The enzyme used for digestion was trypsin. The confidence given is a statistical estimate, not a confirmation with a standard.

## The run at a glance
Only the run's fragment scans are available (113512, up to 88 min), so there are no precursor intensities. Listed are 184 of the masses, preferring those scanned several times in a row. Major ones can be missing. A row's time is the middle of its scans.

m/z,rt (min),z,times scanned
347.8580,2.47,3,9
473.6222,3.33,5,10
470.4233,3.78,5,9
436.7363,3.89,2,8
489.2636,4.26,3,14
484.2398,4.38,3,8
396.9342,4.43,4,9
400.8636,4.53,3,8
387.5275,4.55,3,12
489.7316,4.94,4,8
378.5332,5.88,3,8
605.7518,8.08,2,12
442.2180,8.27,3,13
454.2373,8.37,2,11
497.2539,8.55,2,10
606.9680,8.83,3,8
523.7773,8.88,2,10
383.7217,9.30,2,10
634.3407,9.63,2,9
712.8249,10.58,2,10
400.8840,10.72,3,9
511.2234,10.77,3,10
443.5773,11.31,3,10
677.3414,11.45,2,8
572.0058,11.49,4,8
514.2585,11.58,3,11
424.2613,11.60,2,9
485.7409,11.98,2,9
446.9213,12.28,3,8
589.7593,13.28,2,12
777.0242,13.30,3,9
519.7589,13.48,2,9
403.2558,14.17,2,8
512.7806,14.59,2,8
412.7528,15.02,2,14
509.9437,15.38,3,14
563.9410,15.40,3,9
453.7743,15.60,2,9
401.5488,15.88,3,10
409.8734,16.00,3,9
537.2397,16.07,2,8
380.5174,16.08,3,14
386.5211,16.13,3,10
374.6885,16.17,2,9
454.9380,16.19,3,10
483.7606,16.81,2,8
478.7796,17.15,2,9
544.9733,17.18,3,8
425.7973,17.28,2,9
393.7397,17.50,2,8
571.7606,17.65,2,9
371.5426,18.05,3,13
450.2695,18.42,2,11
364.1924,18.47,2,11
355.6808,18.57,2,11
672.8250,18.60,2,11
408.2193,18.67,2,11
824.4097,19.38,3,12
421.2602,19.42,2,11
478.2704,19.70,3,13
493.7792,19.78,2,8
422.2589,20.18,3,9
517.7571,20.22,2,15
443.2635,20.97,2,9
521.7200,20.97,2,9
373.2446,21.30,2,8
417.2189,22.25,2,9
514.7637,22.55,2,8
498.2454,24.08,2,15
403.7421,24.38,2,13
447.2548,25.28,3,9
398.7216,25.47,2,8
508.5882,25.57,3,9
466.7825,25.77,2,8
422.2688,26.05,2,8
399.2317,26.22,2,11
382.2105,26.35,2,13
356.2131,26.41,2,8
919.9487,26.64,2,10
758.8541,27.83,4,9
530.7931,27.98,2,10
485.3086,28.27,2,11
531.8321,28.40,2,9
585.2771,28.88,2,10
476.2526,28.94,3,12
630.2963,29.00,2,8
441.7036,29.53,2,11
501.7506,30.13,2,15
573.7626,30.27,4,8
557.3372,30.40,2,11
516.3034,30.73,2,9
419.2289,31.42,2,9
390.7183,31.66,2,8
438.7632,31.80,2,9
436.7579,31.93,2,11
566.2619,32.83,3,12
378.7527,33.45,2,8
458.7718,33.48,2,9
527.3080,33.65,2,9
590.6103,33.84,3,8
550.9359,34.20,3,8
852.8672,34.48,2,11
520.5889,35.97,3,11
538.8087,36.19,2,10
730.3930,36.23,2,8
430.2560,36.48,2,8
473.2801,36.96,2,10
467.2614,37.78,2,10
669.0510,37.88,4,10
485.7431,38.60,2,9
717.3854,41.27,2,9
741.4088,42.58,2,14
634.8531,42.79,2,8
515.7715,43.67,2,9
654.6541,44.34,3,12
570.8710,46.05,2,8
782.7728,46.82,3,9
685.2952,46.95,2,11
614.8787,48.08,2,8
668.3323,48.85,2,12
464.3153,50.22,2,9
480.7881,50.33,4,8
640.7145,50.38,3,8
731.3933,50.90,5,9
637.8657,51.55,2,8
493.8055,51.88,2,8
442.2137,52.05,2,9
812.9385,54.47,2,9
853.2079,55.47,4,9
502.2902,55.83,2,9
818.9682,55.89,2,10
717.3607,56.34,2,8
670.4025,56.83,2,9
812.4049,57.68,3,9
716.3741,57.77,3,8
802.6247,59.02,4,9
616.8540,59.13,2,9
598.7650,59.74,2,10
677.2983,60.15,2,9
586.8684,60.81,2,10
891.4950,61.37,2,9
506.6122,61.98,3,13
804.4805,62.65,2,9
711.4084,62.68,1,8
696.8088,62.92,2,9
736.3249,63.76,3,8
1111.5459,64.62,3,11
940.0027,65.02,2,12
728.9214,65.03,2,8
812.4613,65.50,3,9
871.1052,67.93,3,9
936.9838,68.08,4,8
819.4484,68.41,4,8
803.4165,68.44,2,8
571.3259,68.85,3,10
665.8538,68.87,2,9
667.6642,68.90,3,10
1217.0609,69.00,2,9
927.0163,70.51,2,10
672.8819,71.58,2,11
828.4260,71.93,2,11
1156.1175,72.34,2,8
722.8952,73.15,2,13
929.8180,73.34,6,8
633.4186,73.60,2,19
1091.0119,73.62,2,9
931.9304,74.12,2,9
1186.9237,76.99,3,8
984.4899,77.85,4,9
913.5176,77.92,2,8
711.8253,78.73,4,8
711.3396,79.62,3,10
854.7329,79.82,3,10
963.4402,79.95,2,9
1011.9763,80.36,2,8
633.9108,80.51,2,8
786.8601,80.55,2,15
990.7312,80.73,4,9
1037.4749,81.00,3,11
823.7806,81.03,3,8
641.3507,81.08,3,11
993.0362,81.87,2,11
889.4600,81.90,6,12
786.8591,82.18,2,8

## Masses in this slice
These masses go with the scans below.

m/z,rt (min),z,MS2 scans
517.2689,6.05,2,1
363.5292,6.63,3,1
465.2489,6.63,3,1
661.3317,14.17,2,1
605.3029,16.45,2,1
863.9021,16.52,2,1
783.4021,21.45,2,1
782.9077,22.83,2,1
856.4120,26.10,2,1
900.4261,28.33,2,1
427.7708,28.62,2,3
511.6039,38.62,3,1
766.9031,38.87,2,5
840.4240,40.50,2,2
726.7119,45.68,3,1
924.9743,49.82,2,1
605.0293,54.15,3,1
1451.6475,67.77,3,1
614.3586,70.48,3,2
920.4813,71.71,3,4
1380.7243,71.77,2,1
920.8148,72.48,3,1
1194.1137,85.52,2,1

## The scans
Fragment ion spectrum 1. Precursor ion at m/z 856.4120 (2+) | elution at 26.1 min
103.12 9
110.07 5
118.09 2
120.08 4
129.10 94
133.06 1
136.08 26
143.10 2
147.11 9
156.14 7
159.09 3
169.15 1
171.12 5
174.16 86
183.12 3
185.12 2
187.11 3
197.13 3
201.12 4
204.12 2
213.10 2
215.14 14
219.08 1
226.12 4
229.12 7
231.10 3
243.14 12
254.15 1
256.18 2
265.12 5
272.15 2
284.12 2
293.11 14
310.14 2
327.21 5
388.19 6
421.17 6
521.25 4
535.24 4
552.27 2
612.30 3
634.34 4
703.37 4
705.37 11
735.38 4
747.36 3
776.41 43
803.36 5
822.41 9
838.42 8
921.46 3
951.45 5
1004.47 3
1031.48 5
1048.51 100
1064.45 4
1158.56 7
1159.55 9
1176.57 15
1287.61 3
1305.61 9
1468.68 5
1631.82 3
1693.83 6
Peaks accounted for: 521.25 [y(4)] | 634.34 [y(5) +L] | 735.38 [y(6) +T] | 822.41 [y(7) +S] | 951.45 [y(8) +E] | 1048.51 [y(9) +P] | 1176.57 [y(10) +Q] | 1305.61 [y(11) +E] | 1468.68 [y(12) +Y] | 243.14 [b(2) +EI] | 535.24 [b(4) +YE] | 1031.48 [y(9)-NH3] | 1158.56 [y(10)-H2O] | 1159.55 [y(10)-NH3] | 1287.61 [y(11)-H2O] | 388.19 [b(3)-H2O] | 215.14 [a(2)] | 421.17 [internal-YEQ] | 136.08 [Imm-Y]
Putative IDs:
- EIYEQPESTLNTMR picked at isotope +1	very likely

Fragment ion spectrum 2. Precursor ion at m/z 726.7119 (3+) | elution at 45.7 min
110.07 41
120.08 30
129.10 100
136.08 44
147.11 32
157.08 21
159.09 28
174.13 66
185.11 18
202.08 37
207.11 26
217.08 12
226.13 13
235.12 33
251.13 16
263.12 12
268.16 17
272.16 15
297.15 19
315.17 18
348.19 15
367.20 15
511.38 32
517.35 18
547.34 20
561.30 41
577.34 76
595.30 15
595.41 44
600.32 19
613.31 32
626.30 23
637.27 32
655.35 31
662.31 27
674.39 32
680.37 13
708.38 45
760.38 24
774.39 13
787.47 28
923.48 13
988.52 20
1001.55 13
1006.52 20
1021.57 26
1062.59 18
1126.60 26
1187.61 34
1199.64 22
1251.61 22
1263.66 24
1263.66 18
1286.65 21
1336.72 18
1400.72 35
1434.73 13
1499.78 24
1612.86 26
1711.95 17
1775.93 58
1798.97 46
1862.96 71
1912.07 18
Peaks accounted for: 147.11 [y(1) +K] | 367.20 [y(3) +GY] | 577.34 [y(5) +PL] | 1126.60 [y(10)] | 1263.66 [y(11) +H] | 1400.72 [y(12) +H] | 1499.78 [y(13) +V] | 1612.86 [y(14) +L] | 1775.93 [y(15) +Y] | 1862.96 [y(16) +S] | 988.52 [y(17)++ +L] | 202.08 [b(2) +NS] | 315.17 [b(3) +L] | 1062.59 [y(10)-CH4SO] | 1336.72 [y(12)-CH4SO] | 1798.97 [y(16)-CH4SO] | 297.15 [b(3)-H2O] | 760.38 [b(7)-NH3] | 110.07 [Imm-H] | 120.08 [Imm-F] | 136.08 [Imm-Y]
Putative IDs:
- NSLSYLVHHGM[Oxidation]VFVPLGYK picked at isotope +1	near certain

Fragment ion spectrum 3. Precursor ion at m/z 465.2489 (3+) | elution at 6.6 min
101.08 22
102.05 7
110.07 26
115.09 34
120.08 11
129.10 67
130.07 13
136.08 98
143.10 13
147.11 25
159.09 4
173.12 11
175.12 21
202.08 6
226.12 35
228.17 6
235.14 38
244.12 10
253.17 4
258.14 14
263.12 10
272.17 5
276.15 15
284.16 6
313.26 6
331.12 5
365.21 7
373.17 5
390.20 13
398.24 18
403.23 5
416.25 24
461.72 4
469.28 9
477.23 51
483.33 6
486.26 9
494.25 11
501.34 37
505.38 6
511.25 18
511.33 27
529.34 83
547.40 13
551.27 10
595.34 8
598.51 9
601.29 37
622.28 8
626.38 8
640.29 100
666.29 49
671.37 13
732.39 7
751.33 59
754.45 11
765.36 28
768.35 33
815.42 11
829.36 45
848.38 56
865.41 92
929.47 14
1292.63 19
Peaks accounted for: 147.11 [y(1) +K] | 276.15 [y(2) +E] | 390.20 [y(3) +N] | 477.23 [y(4) +S] | 640.29 [y(5) +Y] | 768.35 [y(6) +Q] | 865.41 [y(7) +P] | 228.17 [b(2) +KV] | 416.25 [b(4) +TS] | 529.34 [b(5) +L] | 626.38 [b(6) +P] | 754.45 [b(7) +Q] | 373.17 [y(3)-NH3] | 622.28 [y(5)-H2O] | 751.33 [y(6)-NH3] | 848.38 [y(7)-NH3] | 398.24 [b(4)-H2O] | 511.33 [b(5)-H2O] | 501.34 [a(5)] | 202.08 [internal-SN] | 226.12 [internal-PQ] | 331.12 [internal-SNE] | 136.08 [Imm-Y]
Putative IDs:
- KVTSLPQYSNEK	near certain

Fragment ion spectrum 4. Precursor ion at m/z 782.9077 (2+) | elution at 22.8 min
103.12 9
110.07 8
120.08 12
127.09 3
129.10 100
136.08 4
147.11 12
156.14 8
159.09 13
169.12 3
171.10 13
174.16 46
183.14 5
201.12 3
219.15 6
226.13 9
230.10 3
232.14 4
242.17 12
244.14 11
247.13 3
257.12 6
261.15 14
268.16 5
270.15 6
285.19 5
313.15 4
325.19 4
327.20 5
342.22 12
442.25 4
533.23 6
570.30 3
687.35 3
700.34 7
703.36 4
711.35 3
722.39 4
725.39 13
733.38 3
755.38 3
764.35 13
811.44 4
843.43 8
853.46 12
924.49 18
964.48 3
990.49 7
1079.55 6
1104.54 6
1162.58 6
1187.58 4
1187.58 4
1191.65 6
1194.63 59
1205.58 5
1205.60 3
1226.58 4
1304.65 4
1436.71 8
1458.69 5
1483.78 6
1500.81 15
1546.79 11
Peaks accounted for: 261.15 [y(2) +NK] | 722.39 [y(6)] | 1079.55 [y(9) +DEI] | 1226.58 [y(10) +M[Oxidation]] | 1436.71 [y(12) +PI] | 843.43 [b(7)] | 990.49 [b(8) +F] | 1104.54 [b(9) +N] | 1205.58 [b(10) +T] | 1304.65 [b(11) +V] | 129.10 [y(1)-H2O] | 342.22 [y(3)-H2O] | 1162.58 [y(10)-CH4SO] | 1187.58 [b(10)-H2O] | 120.08 [Imm-F]
Putative IDs:
- KPIM[Oxidation]DEIFNTVNK	very likely

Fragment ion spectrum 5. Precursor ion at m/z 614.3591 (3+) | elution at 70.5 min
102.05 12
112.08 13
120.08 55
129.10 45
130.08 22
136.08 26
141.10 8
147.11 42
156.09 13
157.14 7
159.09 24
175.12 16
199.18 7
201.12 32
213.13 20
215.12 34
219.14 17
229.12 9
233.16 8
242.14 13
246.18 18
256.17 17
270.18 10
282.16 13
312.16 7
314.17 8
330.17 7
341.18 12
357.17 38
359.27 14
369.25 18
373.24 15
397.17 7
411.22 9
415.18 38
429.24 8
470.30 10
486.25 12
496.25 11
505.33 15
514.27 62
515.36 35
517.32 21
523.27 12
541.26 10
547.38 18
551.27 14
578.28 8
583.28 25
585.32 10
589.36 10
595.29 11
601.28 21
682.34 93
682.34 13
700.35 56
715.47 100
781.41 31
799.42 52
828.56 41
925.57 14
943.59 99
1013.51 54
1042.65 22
Peaks accounted for: 147.11 [y(1) +K] | 246.18 [y(2) +V] | 359.27 [y(3) +L] | 515.36 [y(4) +K[Formyl]] | 715.47 [y(6) +TV] | 828.56 [y(7) +L] | 943.59 [y(8) +D] | 1042.65 [y(9) +V] | 700.35 [b(7)] | 799.42 [b(8) +V] | 1013.51 [b(10) +VD] | 129.10 [y(1)-H2O] | 925.57 [y(8)-H2O] | 496.25 [b(5)-H2O] | 682.34 [b(7)-H2O] | 781.41 [b(8)-H2O] | 270.18 [a(3)] | 201.12 [internal-TV] | 229.12 [internal-DL] | 256.17 [internal-VK[Formyl]] | 312.16 [internal-DLT-H2O] | 314.17 [internal-VVD] | 330.17 [internal-DLT] | 369.25 [internal-VK[Formyl]L] | 415.18 [internal-PTTD] | 429.24 [internal-VDLT] | 470.30 [internal-LTVK[Formyl]] | 601.28 [internal-PTTDVS]
Putative IDs:
- VPTTDVSVVDLTVK[Formyl]LVK	very likely

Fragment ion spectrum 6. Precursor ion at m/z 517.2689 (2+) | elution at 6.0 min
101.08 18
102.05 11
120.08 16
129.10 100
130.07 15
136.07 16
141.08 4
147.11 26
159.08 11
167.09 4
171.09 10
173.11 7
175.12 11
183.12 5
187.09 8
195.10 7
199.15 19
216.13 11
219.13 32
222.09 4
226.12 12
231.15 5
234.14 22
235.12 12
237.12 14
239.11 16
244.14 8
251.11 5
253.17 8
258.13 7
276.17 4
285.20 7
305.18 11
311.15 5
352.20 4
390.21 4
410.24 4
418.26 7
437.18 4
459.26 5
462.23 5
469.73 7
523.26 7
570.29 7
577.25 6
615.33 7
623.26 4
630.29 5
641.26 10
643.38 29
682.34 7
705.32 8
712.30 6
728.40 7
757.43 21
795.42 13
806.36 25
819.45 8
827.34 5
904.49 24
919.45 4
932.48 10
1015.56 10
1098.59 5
Peaks accounted for: 234.14 [y(2) +SK] | 305.18 [y(3) +A] | 682.34 [y(6) +DYV] | 795.42 [y(7) +L] | 932.48 [y(8) +H] | 239.11 [b(2) +TH] | 352.20 [b(3) +L] | 630.29 [b(5) +DY] | 136.07 [Imm-Y]
Putative IDs:
- THLDYVASK	very likely

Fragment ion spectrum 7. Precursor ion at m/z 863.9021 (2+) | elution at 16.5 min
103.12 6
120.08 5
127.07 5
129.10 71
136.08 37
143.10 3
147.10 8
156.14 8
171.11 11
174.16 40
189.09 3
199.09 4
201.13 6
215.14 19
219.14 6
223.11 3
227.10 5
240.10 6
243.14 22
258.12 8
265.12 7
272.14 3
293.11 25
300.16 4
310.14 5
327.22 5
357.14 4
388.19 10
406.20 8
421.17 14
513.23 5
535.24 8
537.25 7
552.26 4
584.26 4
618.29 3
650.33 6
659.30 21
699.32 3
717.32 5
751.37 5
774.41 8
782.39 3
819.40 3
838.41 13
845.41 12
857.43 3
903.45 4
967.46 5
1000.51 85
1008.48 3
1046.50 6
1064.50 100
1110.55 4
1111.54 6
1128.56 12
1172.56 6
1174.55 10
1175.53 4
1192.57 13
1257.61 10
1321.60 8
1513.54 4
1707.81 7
Peaks accounted for: 537.25 [y(4)] | 650.33 [y(5) +L] | 751.37 [y(6) +T] | 838.41 [y(7) +S] | 967.46 [y(8) +E] | 1064.50 [y(9) +P] | 1192.57 [y(10) +Q] | 1321.60 [y(11) +E] | 243.14 [b(2) +EI] | 406.20 [b(3) +Y] | 535.24 [b(4) +E] | 774.41 [y(7)-CH4SO] | 1000.51 [y(9)-CH4SO] | 1046.50 [y(9)-H2O] | 1128.56 [y(10)-CH4SO] | 1174.55 [y(10)-H2O] | 1175.53 [y(10)-NH3] | 1257.61 [y(11)-CH4SO] | 388.19 [b(3)-H2O] | 1172.56 [b(10)-H2O] | 215.14 [a(2)] | 421.17 [internal-YEQ] | 136.08 [Imm-Y]
Putative IDs:
- EIYEQPESTLNTM[Oxidation]R	near certain

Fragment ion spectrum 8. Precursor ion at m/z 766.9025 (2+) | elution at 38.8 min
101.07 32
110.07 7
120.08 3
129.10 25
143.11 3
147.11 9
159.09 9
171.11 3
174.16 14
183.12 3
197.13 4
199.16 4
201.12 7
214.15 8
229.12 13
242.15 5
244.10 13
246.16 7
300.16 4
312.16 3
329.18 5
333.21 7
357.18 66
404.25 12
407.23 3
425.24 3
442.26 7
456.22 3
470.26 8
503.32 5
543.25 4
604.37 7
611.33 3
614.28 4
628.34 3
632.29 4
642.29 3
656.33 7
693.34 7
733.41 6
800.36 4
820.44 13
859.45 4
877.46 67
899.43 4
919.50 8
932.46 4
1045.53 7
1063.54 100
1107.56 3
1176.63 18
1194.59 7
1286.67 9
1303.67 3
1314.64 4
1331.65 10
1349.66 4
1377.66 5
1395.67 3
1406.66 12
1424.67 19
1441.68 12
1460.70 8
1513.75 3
Peaks accounted for: 333.21 [y(3) +SVK] | 404.25 [y(4) +A] | 503.32 [y(5) +V] | 604.37 [y(6) +T] | 733.41 [y(7) +E] | 820.44 [y(8) +S] | 877.46 [y(9) +G] | 1063.54 [y(10) +W] | 1176.63 [y(11) +I] | 229.12 [b(2) +LD] | 357.18 [b(3) +Q] | 470.26 [b(4) +I] | 656.33 [b(5) +W] | 859.45 [y(9)-H2O] | 1045.53 [y(10)-H2O] | 1286.67 [y(12)-H2O] | 201.12 [a(2)] | 329.18 [a(3)] | 628.34 [a(5)] | 171.11 [internal-VA] | 101.07 [Imm-Q] | 159.09 [Imm-W]
Putative IDs:
- LDQIWGSETVASVK	near certain

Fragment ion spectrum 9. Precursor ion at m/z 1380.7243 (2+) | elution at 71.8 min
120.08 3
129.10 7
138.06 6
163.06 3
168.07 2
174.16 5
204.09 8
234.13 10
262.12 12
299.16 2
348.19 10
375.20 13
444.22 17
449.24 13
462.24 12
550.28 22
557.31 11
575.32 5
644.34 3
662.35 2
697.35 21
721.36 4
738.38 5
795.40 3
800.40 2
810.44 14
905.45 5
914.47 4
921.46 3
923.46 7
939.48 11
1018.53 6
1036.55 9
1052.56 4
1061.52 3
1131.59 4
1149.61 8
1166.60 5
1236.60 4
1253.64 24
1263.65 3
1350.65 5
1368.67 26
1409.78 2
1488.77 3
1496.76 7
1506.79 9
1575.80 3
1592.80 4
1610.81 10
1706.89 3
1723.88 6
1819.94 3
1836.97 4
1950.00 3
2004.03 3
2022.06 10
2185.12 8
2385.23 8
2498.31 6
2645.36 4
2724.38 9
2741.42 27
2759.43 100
Peaks accounted for: 348.19 [y(3) +NSK] | 449.24 [y(4) +T] | 550.28 [y(5) +T] | 697.35 [y(6) +F] | 810.44 [y(7) +L] | 939.48 [y(8) +E] | 1052.56 [y(9) +I] | 1166.60 [y(10) +N] | 1253.64 [y(11) +S] | 1368.67 [y(12) +N[Deamidated]] | 1496.76 [y(13) +K] | 1610.81 [y(14) +N] | 1723.88 [y(15) +L] | 1836.97 [y(16) +L] | 2022.06 [y(18) +GQ] | 2185.12 [y(19) +Y] | 2385.23 [y(21) +SL] | 2498.31 [y(22) +L] | 2645.36 [y(23) +F] | 262.12 [b(2) +NF] | 375.20 [b(3) +L] | 462.24 [b(4) +S] | 575.32 [b(5) +L] | 738.38 [b(6) +Y] | 795.40 [b(7) +G] | 923.46 [b(8) +Q] | 1036.55 [b(9) +L] | 1506.79 [b(13)] | 1950.00 [b(17)] | 1263.65 [b(22)++] | 129.10 [y(1)-H2O] | 921.46 [y(8)-H2O] | 1236.60 [y(11)-NH3] | 1350.65 [y(12)-H2O] | 1592.80 [y(14)-H2O] | 1819.94 [y(16)-NH3] | 2004.03 [y(18)-H2O] | 444.22 [b(4)-H2O] | 557.31 [b(5)-H2O] | 905.45 [b(8)-H2O] | 1018.53 [b(9)-H2O] | 1488.77 [b(13)-H2O] | 2759.43 [prec] | 120.08 [Imm-F]
Putative IDs:
- NFLSLYGQLLNKN[Deamidated]SNIELFTTNSK picked at isotope +1	very likely

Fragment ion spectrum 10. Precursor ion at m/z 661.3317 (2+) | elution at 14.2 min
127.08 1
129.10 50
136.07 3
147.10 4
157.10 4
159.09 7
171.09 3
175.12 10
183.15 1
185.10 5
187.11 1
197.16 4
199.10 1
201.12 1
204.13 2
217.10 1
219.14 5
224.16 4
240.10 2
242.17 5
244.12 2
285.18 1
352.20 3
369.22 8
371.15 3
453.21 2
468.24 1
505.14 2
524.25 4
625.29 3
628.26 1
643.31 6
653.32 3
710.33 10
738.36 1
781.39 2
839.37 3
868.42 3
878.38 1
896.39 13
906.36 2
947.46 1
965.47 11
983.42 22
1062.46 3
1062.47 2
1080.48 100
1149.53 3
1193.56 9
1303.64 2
Peaks accounted for: 175.12 [y(1) +R] | 453.21 [y(3) +YD] | 524.25 [y(4) +A] | 710.33 [y(5) +W] | 839.37 [y(6) +E] | 896.39 [y(7) +G] | 983.42 [y(8) +S] | 1080.48 [y(9) +P] | 1193.56 [y(10) +L] | 878.38 [y(7)-H2O] | 1062.47 [y(9)-H2O] | 781.39 [b(7)-NH3] | 136.07 [Imm-Y] | 159.09 [Imm-W]
Putative IDs:
- KLPSGEWAYDR	near certain

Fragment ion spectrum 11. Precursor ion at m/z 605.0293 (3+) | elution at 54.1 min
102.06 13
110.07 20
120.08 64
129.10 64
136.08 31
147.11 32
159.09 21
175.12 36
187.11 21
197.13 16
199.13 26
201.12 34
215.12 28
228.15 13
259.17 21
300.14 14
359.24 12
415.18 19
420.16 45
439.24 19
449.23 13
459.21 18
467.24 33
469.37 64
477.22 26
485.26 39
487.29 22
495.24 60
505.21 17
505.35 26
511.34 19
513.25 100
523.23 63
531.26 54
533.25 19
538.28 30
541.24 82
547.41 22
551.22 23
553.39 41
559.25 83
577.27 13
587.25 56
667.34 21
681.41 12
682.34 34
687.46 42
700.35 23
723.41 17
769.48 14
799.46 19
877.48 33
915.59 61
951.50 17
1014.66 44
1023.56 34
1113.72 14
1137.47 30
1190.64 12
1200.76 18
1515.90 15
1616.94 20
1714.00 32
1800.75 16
Against scan 5, the neutral mass is about 27.99 Da lighter. Recurring here: scan 5's b(7) and y(1). Shifted by that mass: scan 5's y(8) to 915.59, y(9) to 1014.66.
Peaks accounted for: 147.11 [y(1) +K] | 687.46 [y(6)] | 915.59 [y(8) +DL] | 1014.66 [y(9) +V] | 1113.72 [y(10) +V] | 1200.76 [y(11) +S] | 1515.90 [y(14) +TDV] | 1616.94 [y(15) +T] | 1714.00 [y(16) +P] | 197.13 [b(2) +VP] | 700.35 [b(7)] | 129.10 [y(1)-H2O] | 682.34 [b(7)-H2O]
Putative IDs:
- VPTTDVSVVDLTVKLVK	near certain

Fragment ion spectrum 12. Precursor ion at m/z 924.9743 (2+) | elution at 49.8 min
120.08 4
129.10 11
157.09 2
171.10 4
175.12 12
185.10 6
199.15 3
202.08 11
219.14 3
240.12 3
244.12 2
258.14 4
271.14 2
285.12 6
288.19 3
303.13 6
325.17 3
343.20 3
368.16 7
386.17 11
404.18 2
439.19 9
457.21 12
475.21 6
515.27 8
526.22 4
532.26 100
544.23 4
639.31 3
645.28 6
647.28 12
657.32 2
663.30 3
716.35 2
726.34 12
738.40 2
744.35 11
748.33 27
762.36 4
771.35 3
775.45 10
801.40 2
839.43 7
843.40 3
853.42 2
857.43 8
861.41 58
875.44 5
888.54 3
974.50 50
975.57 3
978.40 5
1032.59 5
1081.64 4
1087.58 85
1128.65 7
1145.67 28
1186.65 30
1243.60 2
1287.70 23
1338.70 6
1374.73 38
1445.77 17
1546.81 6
Peaks accounted for: 175.12 [y(1) +R] | 532.26 [y(4) +PME] | 647.28 [y(5) +D] | 748.33 [y(6) +T] | 861.41 [y(7) +I] | 974.50 [y(8) +I] | 1087.58 [y(9) +L] | 1186.65 [y(10) +V] | 1287.70 [y(11) +T] | 1374.73 [y(12) +S] | 1445.77 [y(13) +A] | 1546.81 [y(14) +T] | 202.08 [b(2) +SN] | 303.13 [b(3) +T] | 404.18 [b(4) +T] | 475.21 [b(5) +A] | 663.30 [b(7) +ST] | 762.36 [b(8) +V] | 875.44 [b(9) +L] | 843.40 [y(7)-H2O] | 285.12 [b(3)-H2O] | 386.17 [b(4)-H2O] | 457.21 [b(5)-H2O] | 544.23 [b(6)-H2O] | 645.28 [b(7)-H2O] | 744.35 [b(8)-H2O] | 857.43 [b(9)-H2O]
Putative IDs:
- SNTTASTVLIITDPMER	near certain

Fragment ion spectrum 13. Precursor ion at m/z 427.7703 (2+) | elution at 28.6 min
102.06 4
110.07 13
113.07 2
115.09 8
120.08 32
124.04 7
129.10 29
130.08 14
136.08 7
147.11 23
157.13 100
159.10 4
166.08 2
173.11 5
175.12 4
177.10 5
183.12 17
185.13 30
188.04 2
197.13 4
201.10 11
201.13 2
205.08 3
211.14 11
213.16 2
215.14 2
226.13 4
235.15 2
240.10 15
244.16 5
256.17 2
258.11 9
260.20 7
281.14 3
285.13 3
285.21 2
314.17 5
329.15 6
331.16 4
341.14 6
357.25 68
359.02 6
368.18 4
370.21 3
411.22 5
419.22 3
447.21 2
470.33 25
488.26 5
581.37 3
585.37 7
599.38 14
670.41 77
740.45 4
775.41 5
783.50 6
Peaks accounted for: 147.11 [y(1) +K] | 260.20 [y(2) +L] | 357.25 [y(3) +P] | 470.33 [y(4) +L] | 599.38 [y(5) +E] | 670.41 [y(6) +A] | 783.50 [y(7) +L] | 256.17 [b(3) +ALA] | 581.37 [y(5)-H2O] | 157.13 [a(2)] | 211.14 [internal-LP] | 314.17 [internal-LAE] | 411.22 [internal-AELP] | 102.06 [Imm-E]
Putative IDs:
- ALAELPLK	near certain

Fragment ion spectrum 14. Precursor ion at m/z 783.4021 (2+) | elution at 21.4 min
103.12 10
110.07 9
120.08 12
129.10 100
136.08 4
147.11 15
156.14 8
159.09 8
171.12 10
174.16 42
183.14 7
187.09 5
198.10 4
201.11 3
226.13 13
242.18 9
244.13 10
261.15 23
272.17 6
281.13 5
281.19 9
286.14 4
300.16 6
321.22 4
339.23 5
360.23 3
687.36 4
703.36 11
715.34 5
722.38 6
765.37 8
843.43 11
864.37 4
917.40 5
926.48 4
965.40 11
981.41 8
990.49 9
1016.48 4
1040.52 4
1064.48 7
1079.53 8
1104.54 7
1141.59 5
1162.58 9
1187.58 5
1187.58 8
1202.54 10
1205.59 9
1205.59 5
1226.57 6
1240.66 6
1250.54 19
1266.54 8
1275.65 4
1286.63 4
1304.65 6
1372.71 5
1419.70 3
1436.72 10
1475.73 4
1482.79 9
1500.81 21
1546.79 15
Peaks accounted for: 261.15 [y(2) +NK] | 360.23 [y(3) +V] | 722.38 [y(6) +FNT] | 1079.53 [y(9) +DEI] | 1226.57 [y(10) +M[Oxidation]] | 1436.72 [y(12) +PI] | 843.43 [b(7)] | 990.49 [b(8) +F] | 1104.54 [b(9) +N] | 1205.59 [b(10) +T] | 1304.65 [b(11) +V] | 129.10 [y(1)-H2O] | 244.13 [y(2)-NH3] | 1162.58 [y(10)-CH4SO] | 1372.71 [y(12)-CH4SO] | 1419.70 [y(12)-NH3] | 321.22 [b(3)-H2O] | 1141.59 [b(10)-CH4SO] | 1187.58 [b(10)-H2O] | 1240.66 [b(11)-CH4SO] | 1286.63 [b(11)-H2O] | 120.08 [Imm-F]
Putative IDs:
- KPIM[Oxidation]DEIFNTVNK picked at isotope +1	very likely

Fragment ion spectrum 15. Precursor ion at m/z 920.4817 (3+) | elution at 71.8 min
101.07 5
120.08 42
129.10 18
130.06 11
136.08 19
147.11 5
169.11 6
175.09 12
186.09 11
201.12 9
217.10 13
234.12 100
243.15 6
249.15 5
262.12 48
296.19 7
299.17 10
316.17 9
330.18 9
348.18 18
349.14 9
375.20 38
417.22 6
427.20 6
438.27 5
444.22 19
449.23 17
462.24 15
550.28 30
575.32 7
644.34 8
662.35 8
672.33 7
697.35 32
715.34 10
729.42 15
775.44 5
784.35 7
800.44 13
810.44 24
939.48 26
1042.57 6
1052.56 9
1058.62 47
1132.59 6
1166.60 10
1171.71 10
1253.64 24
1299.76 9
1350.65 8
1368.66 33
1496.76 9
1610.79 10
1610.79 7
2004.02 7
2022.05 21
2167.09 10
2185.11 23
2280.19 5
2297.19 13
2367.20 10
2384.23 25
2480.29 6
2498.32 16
Peaks accounted for: 147.11 [y(1) +K] | 449.23 [y(4) +TNS] | 550.28 [y(5) +T] | 697.35 [y(6) +F] | 810.44 [y(7) +L] | 939.48 [y(8) +E] | 1052.56 [y(9) +I] | 1166.60 [y(10) +N] | 1253.64 [y(11) +S] | 1368.66 [y(12) +N[Deamidated]] | 1496.76 [y(13) +K] | 1610.79 [y(14) +N] | 2022.05 [y(18)] | 2185.11 [y(19) +Y] | 2498.32 [y(22) +LSL] | 262.12 [b(2) +NF] | 375.20 [b(3) +L] | 462.24 [b(4) +S] | 575.32 [b(5) +L] | 330.18 [y(3)-H2O] | 1350.65 [y(12)-H2O] | 2167.09 [y(19)-H2O] | 2280.19 [y(20)-H2O] | 2367.20 [y(21)-H2O] | 2480.29 [y(22)-H2O] | 444.22 [b(4)-H2O] | 234.12 [a(2)] | 201.12 [internal-LS] | 243.15 [internal-NK] | 120.08 [Imm-F] | 136.08 [Imm-Y]
Putative IDs:
- NFLSLYGQLLNKN[Deamidated]SNIELFTTNSK	near certain

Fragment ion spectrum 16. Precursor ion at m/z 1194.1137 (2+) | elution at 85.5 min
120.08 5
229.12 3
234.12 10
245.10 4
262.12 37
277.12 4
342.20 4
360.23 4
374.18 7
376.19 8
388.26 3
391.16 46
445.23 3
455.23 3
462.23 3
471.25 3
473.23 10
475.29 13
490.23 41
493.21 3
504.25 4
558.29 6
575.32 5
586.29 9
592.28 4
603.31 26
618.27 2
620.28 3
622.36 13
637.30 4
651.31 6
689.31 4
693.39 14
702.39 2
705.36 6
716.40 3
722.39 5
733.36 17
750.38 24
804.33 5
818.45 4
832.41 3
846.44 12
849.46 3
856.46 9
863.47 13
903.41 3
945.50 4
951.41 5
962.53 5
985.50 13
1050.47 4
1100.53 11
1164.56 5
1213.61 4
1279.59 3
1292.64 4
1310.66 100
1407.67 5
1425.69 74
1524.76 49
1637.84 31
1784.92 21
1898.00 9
Peaks accounted for: 388.26 [y(3) +QLK] | 475.29 [y(4) +S] | 622.36 [y(5) +F] | 693.39 [y(6) +A] | 856.46 [y(7) +Y] | 985.50 [y(8) +E] | 1100.53 [y(9) +D] | 1213.61 [y(10) +I] | 1310.66 [y(11) +P] | 1425.69 [y(12) +D] | 1524.76 [y(13) +V] | 1637.84 [y(14) +L] | 1784.92 [y(15) +F] | 1898.00 [y(16) +L] | 262.12 [b(2) +NF] | 391.16 [b(3) +E] | 490.23 [b(4) +V] | 603.31 [b(5) +L] | 750.38 [b(6) +F] | 863.47 [b(7) +L] | 962.53 [b(8) +V] | 1407.67 [y(12)-H2O] | 586.29 [b(5)-NH3] | 733.36 [b(6)-NH3] | 846.44 [b(7)-NH3] | 945.50 [b(8)-NH3] | 234.12 [a(2)] | 462.23 [a(4)] | 575.32 [a(5)] | 722.39 [a(6)] | 229.12 [internal-EV] | 277.12 [internal-FE] | 342.20 [internal-EVL] | 360.23 [internal-VLF] | 376.19 [internal-FEV] | 120.08 [Imm-F]
Putative IDs:
- NFEVLFLVDPIDEYAFSQLK	near certain

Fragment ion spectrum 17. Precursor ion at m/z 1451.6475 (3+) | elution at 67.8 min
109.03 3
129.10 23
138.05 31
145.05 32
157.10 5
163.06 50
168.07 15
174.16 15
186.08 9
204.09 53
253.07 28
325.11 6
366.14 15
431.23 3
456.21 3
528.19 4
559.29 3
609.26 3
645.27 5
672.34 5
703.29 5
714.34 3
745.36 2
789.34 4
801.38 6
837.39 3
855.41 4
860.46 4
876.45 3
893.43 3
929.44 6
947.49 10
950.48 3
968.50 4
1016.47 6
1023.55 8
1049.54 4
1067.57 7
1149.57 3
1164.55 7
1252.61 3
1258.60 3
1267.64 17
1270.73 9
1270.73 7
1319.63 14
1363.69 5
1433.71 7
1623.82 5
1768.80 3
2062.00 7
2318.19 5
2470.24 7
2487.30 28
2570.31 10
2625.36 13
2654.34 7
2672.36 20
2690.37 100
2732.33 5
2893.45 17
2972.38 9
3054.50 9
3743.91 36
Peaks accounted for: 431.23 [y(3) +HFK] | 559.29 [y(4) +Q] | 860.46 [y(7) +STL] | 947.49 [y(8) +S] | 157.10 [b(2) +GV] | 645.27 [b(7)] | 855.41 [b(9) +PI] | 968.50 [b(10) +L] | 1067.57 [b(11) +V] | 1049.54 [y(19)-NH3++] | 456.21 [b(5)-H2O] | 950.48 [b(10)-H2O] | 129.10 [a(2)] | 138.05 [HexNAc fragment oxonium] | 168.07 [HexNAc-2H2O oxonium] | 186.08 [HexNAc-H2O oxonium] | 204.09 [HexNAc oxonium] | 366.14 [HexHexNAc oxonium] | 528.19 [Hex2HexNAc oxonium] | 2487.30 [Y0] | 2690.37 [Y1] | 2893.45 [Y2]
Putative IDs:
- GVESTGNPILVLM[Oxidation]N[Glycan:HexNAc2Hex9]VSSTLQHFK picked at isotope +1	very likely

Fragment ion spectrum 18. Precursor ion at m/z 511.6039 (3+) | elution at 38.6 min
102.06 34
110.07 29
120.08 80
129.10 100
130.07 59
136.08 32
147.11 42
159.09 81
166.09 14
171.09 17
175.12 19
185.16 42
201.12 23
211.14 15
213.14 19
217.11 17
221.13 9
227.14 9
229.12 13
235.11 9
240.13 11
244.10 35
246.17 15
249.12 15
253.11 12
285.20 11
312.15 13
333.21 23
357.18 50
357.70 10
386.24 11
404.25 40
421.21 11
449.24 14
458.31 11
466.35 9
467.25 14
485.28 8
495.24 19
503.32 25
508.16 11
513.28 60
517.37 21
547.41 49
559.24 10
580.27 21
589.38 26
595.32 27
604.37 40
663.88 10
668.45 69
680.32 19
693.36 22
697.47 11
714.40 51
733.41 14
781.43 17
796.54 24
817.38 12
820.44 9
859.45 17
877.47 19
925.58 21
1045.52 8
The same neutral mass as scan 8, at another charge and at about the same time. Shared peaks include scan 8's b(3), y(3), y(4), y(5), y(6), y(7), y(8) and y(9).
Peaks accounted for: 147.11 [y(1) +K] | 333.21 [y(3) +SV] | 404.25 [y(4) +A] | 503.32 [y(5) +V] | 604.37 [y(6) +T] | 733.41 [y(7) +E] | 820.44 [y(8) +S] | 877.47 [y(9) +G] | 229.12 [b(2) +LD] | 357.18 [b(3) +Q] | 386.24 [y(4)-H2O] | 859.45 [y(9)-H2O] | 1045.52 [y(10)-H2O] | 201.12 [a(2)] | 102.06 [Imm-E] | 159.09 [Imm-W]
Putative IDs:
- LDQIWGSETVASVK	near certain

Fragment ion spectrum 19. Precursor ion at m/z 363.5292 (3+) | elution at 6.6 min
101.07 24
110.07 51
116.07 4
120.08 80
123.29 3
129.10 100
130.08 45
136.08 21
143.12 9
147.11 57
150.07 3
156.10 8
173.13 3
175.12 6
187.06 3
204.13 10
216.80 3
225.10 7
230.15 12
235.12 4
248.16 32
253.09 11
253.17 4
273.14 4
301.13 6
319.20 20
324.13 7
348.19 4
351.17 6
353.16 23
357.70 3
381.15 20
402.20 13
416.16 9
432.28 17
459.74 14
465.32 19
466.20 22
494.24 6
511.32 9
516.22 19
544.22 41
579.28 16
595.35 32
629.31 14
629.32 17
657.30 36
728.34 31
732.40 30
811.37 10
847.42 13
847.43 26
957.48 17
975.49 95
Peaks accounted for: 147.11 [y(1) +K] | 248.16 [y(2) +T] | 319.20 [y(3) +A] | 432.28 [y(4) +I] | 595.35 [y(5) +Y] | 732.40 [y(6) +H] | 847.43 [y(7) +D] | 459.74 [y(8)++ +A] | 975.49 [y(9) +G] | 494.24 [b(5)] | 657.30 [b(6) +Y] | 230.15 [y(2)-H2O] | 116.07 [y(2)-NH3++] | 357.70 [y(6)-H2O++] | 957.48 [y(9)-H2O] | 143.12 [a(2)] | 629.31 [a(6)] | 225.10 [internal-DH-CO] | 253.09 [internal-DH] | 301.13 [internal-HY] | 324.13 [internal-ADH] | 348.19 [internal-YIA] | 381.15 [internal-GADH] | 416.16 [internal-DHY] | 110.07 [Imm-H] | 136.08 [Imm-Y]
Putative IDs:
- LGADHYIATK	near certain

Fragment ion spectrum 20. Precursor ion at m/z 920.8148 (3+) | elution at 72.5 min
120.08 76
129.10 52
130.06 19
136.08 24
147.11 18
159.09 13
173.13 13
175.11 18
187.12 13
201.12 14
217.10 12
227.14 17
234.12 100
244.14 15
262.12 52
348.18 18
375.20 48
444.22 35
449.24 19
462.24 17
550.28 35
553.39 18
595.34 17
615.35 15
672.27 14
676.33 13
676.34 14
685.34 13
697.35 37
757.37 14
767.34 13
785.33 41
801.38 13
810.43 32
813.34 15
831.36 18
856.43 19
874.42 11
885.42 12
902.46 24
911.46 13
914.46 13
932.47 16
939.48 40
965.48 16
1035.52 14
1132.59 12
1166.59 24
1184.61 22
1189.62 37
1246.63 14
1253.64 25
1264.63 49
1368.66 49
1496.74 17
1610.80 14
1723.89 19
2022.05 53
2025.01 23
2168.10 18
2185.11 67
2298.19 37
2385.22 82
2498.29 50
Peaks accounted for: 348.18 [y(3) +NSK] | 449.24 [y(4) +T] | 550.28 [y(5) +T] | 697.35 [y(6) +F] | 810.43 [y(7) +L] | 939.48 [y(8) +E] | 1166.59 [y(10) +NI] | 1253.64 [y(11) +S] | 1368.66 [y(12) +N[Deamidated]] | 1496.74 [y(13) +K] | 1610.80 [y(14) +N] | 1723.89 [y(15) +L] | 2022.05 [y(18) +GQL] | 2185.11 [y(19) +Y] | 2298.19 [y(20) +L] | 2385.22 [y(21) +S] | 2498.29 [y(22) +L] | 262.12 [b(2) +NF] | 375.20 [b(3) +L] | 462.24 [b(4) +S] | 1035.52 [y(9)-NH3] | 676.33 [y(12)-NH3++] | 2168.10 [y(19)-NH3] | 1184.61 [y(21)-NH3++] | 444.22 [b(4)-H2O] | 1132.59 [b(10)-NH3] | 1246.63 [b(11)-NH3] | 902.46 [b(16)-NH3++] | 234.12 [a(2)] | 914.46 [prec-H2O+++] | 173.13 [internal-LS-CO] | 201.12 [internal-LS] | 120.08 [Imm-F] | 136.08 [Imm-Y]
Putative IDs:
- NFLSLYGQLLNKN[Deamidated]SNIELFTTNSK picked at isotope +1	very likely

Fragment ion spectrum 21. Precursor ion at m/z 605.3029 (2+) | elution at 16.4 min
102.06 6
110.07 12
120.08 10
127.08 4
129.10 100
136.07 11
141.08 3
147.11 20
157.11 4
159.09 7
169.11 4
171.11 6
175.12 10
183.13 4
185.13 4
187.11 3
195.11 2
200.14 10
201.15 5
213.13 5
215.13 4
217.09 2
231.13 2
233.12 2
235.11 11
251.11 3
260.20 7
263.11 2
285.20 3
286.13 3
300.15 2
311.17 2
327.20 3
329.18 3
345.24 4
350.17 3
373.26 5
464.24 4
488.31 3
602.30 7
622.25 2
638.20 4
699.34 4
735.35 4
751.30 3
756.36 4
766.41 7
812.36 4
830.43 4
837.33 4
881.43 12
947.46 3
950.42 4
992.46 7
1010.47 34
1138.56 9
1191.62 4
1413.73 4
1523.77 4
Peaks accounted for: 147.11 [y(1) +K] | 260.20 [y(2) +L] | 488.31 [y(4) +DL] | 766.41 [y(6) +YD] | 881.43 [y(7) +D] | 1010.47 [y(8) +E] | 1138.56 [y(9) +K] | 200.14 [b(2) +AK] | 329.18 [b(3) +E] | 837.33 [b(7)] | 950.42 [b(8) +L] | 129.10 [y(1)-H2O] | 992.46 [y(8)-H2O] | 311.17 [b(3)-H2O] | 102.06 [Imm-E] | 136.07 [Imm-Y]
Putative IDs:
- AKEDYDDLLK	near certain

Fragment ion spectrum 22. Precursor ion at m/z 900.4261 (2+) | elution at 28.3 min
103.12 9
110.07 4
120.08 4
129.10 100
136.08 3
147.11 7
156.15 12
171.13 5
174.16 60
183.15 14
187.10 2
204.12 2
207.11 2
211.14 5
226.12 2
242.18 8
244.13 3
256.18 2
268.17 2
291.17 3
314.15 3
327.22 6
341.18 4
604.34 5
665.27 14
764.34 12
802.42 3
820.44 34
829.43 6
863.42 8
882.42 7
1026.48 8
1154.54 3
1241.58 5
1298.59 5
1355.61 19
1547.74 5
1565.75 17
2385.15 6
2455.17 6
Peaks accounted for: 147.11 [y(1) +K] | 291.17 [y(3) +SG] | 665.27 [y(7)] | 764.34 [y(8) +V] | 863.42 [y(9) +V] | 1026.48 [y(10) +Y] | 1154.54 [y(11) +Q] | 1298.59 [y(13) +GS] | 1355.61 [y(14) +G] | 1565.75 [y(16) +PI] | 129.10 [y(1)-H2O] | 1547.74 [y(16)-H2O] | 314.15 [b(3)-H2O] | 207.11 [a(2)] | 244.13 [internal-VSG] | 268.17 [internal-PIG] | 120.08 [Imm-F] | 136.08 [Imm-Y]
Putative IDs:
- FSPIGGSQYVVSGDDSGK	near certain

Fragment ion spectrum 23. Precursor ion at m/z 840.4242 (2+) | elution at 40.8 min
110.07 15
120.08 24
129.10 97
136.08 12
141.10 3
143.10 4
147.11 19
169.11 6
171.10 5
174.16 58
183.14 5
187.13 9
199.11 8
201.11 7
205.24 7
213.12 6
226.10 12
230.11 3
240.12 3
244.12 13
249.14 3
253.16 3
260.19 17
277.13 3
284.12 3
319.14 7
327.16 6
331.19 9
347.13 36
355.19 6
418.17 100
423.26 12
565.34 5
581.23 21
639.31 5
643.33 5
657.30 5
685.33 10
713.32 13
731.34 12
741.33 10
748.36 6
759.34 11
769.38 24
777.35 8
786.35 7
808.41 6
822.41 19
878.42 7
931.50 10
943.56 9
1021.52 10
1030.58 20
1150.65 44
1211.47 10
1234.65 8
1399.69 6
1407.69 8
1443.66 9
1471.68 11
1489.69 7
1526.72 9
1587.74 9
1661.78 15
Peaks accounted for: no assignments
Putative IDs: none found

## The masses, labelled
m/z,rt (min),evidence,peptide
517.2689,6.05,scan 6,THLDYVASK
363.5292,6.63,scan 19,LGADHYIATK
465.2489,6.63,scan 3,KVTSLPQYSNEK
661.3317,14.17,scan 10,KLPSGEWAYDR
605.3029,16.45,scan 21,AKEDYDDLLK
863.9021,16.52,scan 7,EIYEQPESTLNTM[Oxidation]R
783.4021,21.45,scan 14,KPIM[Oxidation]DEIFNTVNK picked at isotope +1
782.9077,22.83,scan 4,KPIM[Oxidation]DEIFNTVNK
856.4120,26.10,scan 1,EIYEQPESTLNTMR picked at isotope +1
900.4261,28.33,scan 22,FSPIGGSQYVVSGDDSGK
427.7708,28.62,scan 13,ALAELPLK
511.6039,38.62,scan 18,LDQIWGSETVASVK
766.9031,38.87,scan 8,LDQIWGSETVASVK
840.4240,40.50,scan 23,unknown
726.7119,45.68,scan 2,NSLSYLVHHGM[Oxidation]VFVPLGYK picked at isotope +1
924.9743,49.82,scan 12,SNTTASTVLIITDPMER
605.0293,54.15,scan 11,VPTTDVSVVDLTVKLVK
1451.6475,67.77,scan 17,GVESTGNPILVLM[Oxidation]N[Glycan:HexNAc2Hex9]VSSTLQHFK picked at isotope +1
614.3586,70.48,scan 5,VPTTDVSVVDLTVK[Formyl]LVK
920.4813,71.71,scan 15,NFLSLYGQLLNKN[Deamidated]SNIELFTTNSK
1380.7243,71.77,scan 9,NFLSLYGQLLNKN[Deamidated]SNIELFTTNSK picked at isotope +1
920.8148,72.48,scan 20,NFLSLYGQLLNKN[Deamidated]SNIELFTTNSK picked at isotope +1
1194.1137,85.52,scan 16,NFEVLFLVDPIDEYAFSQLK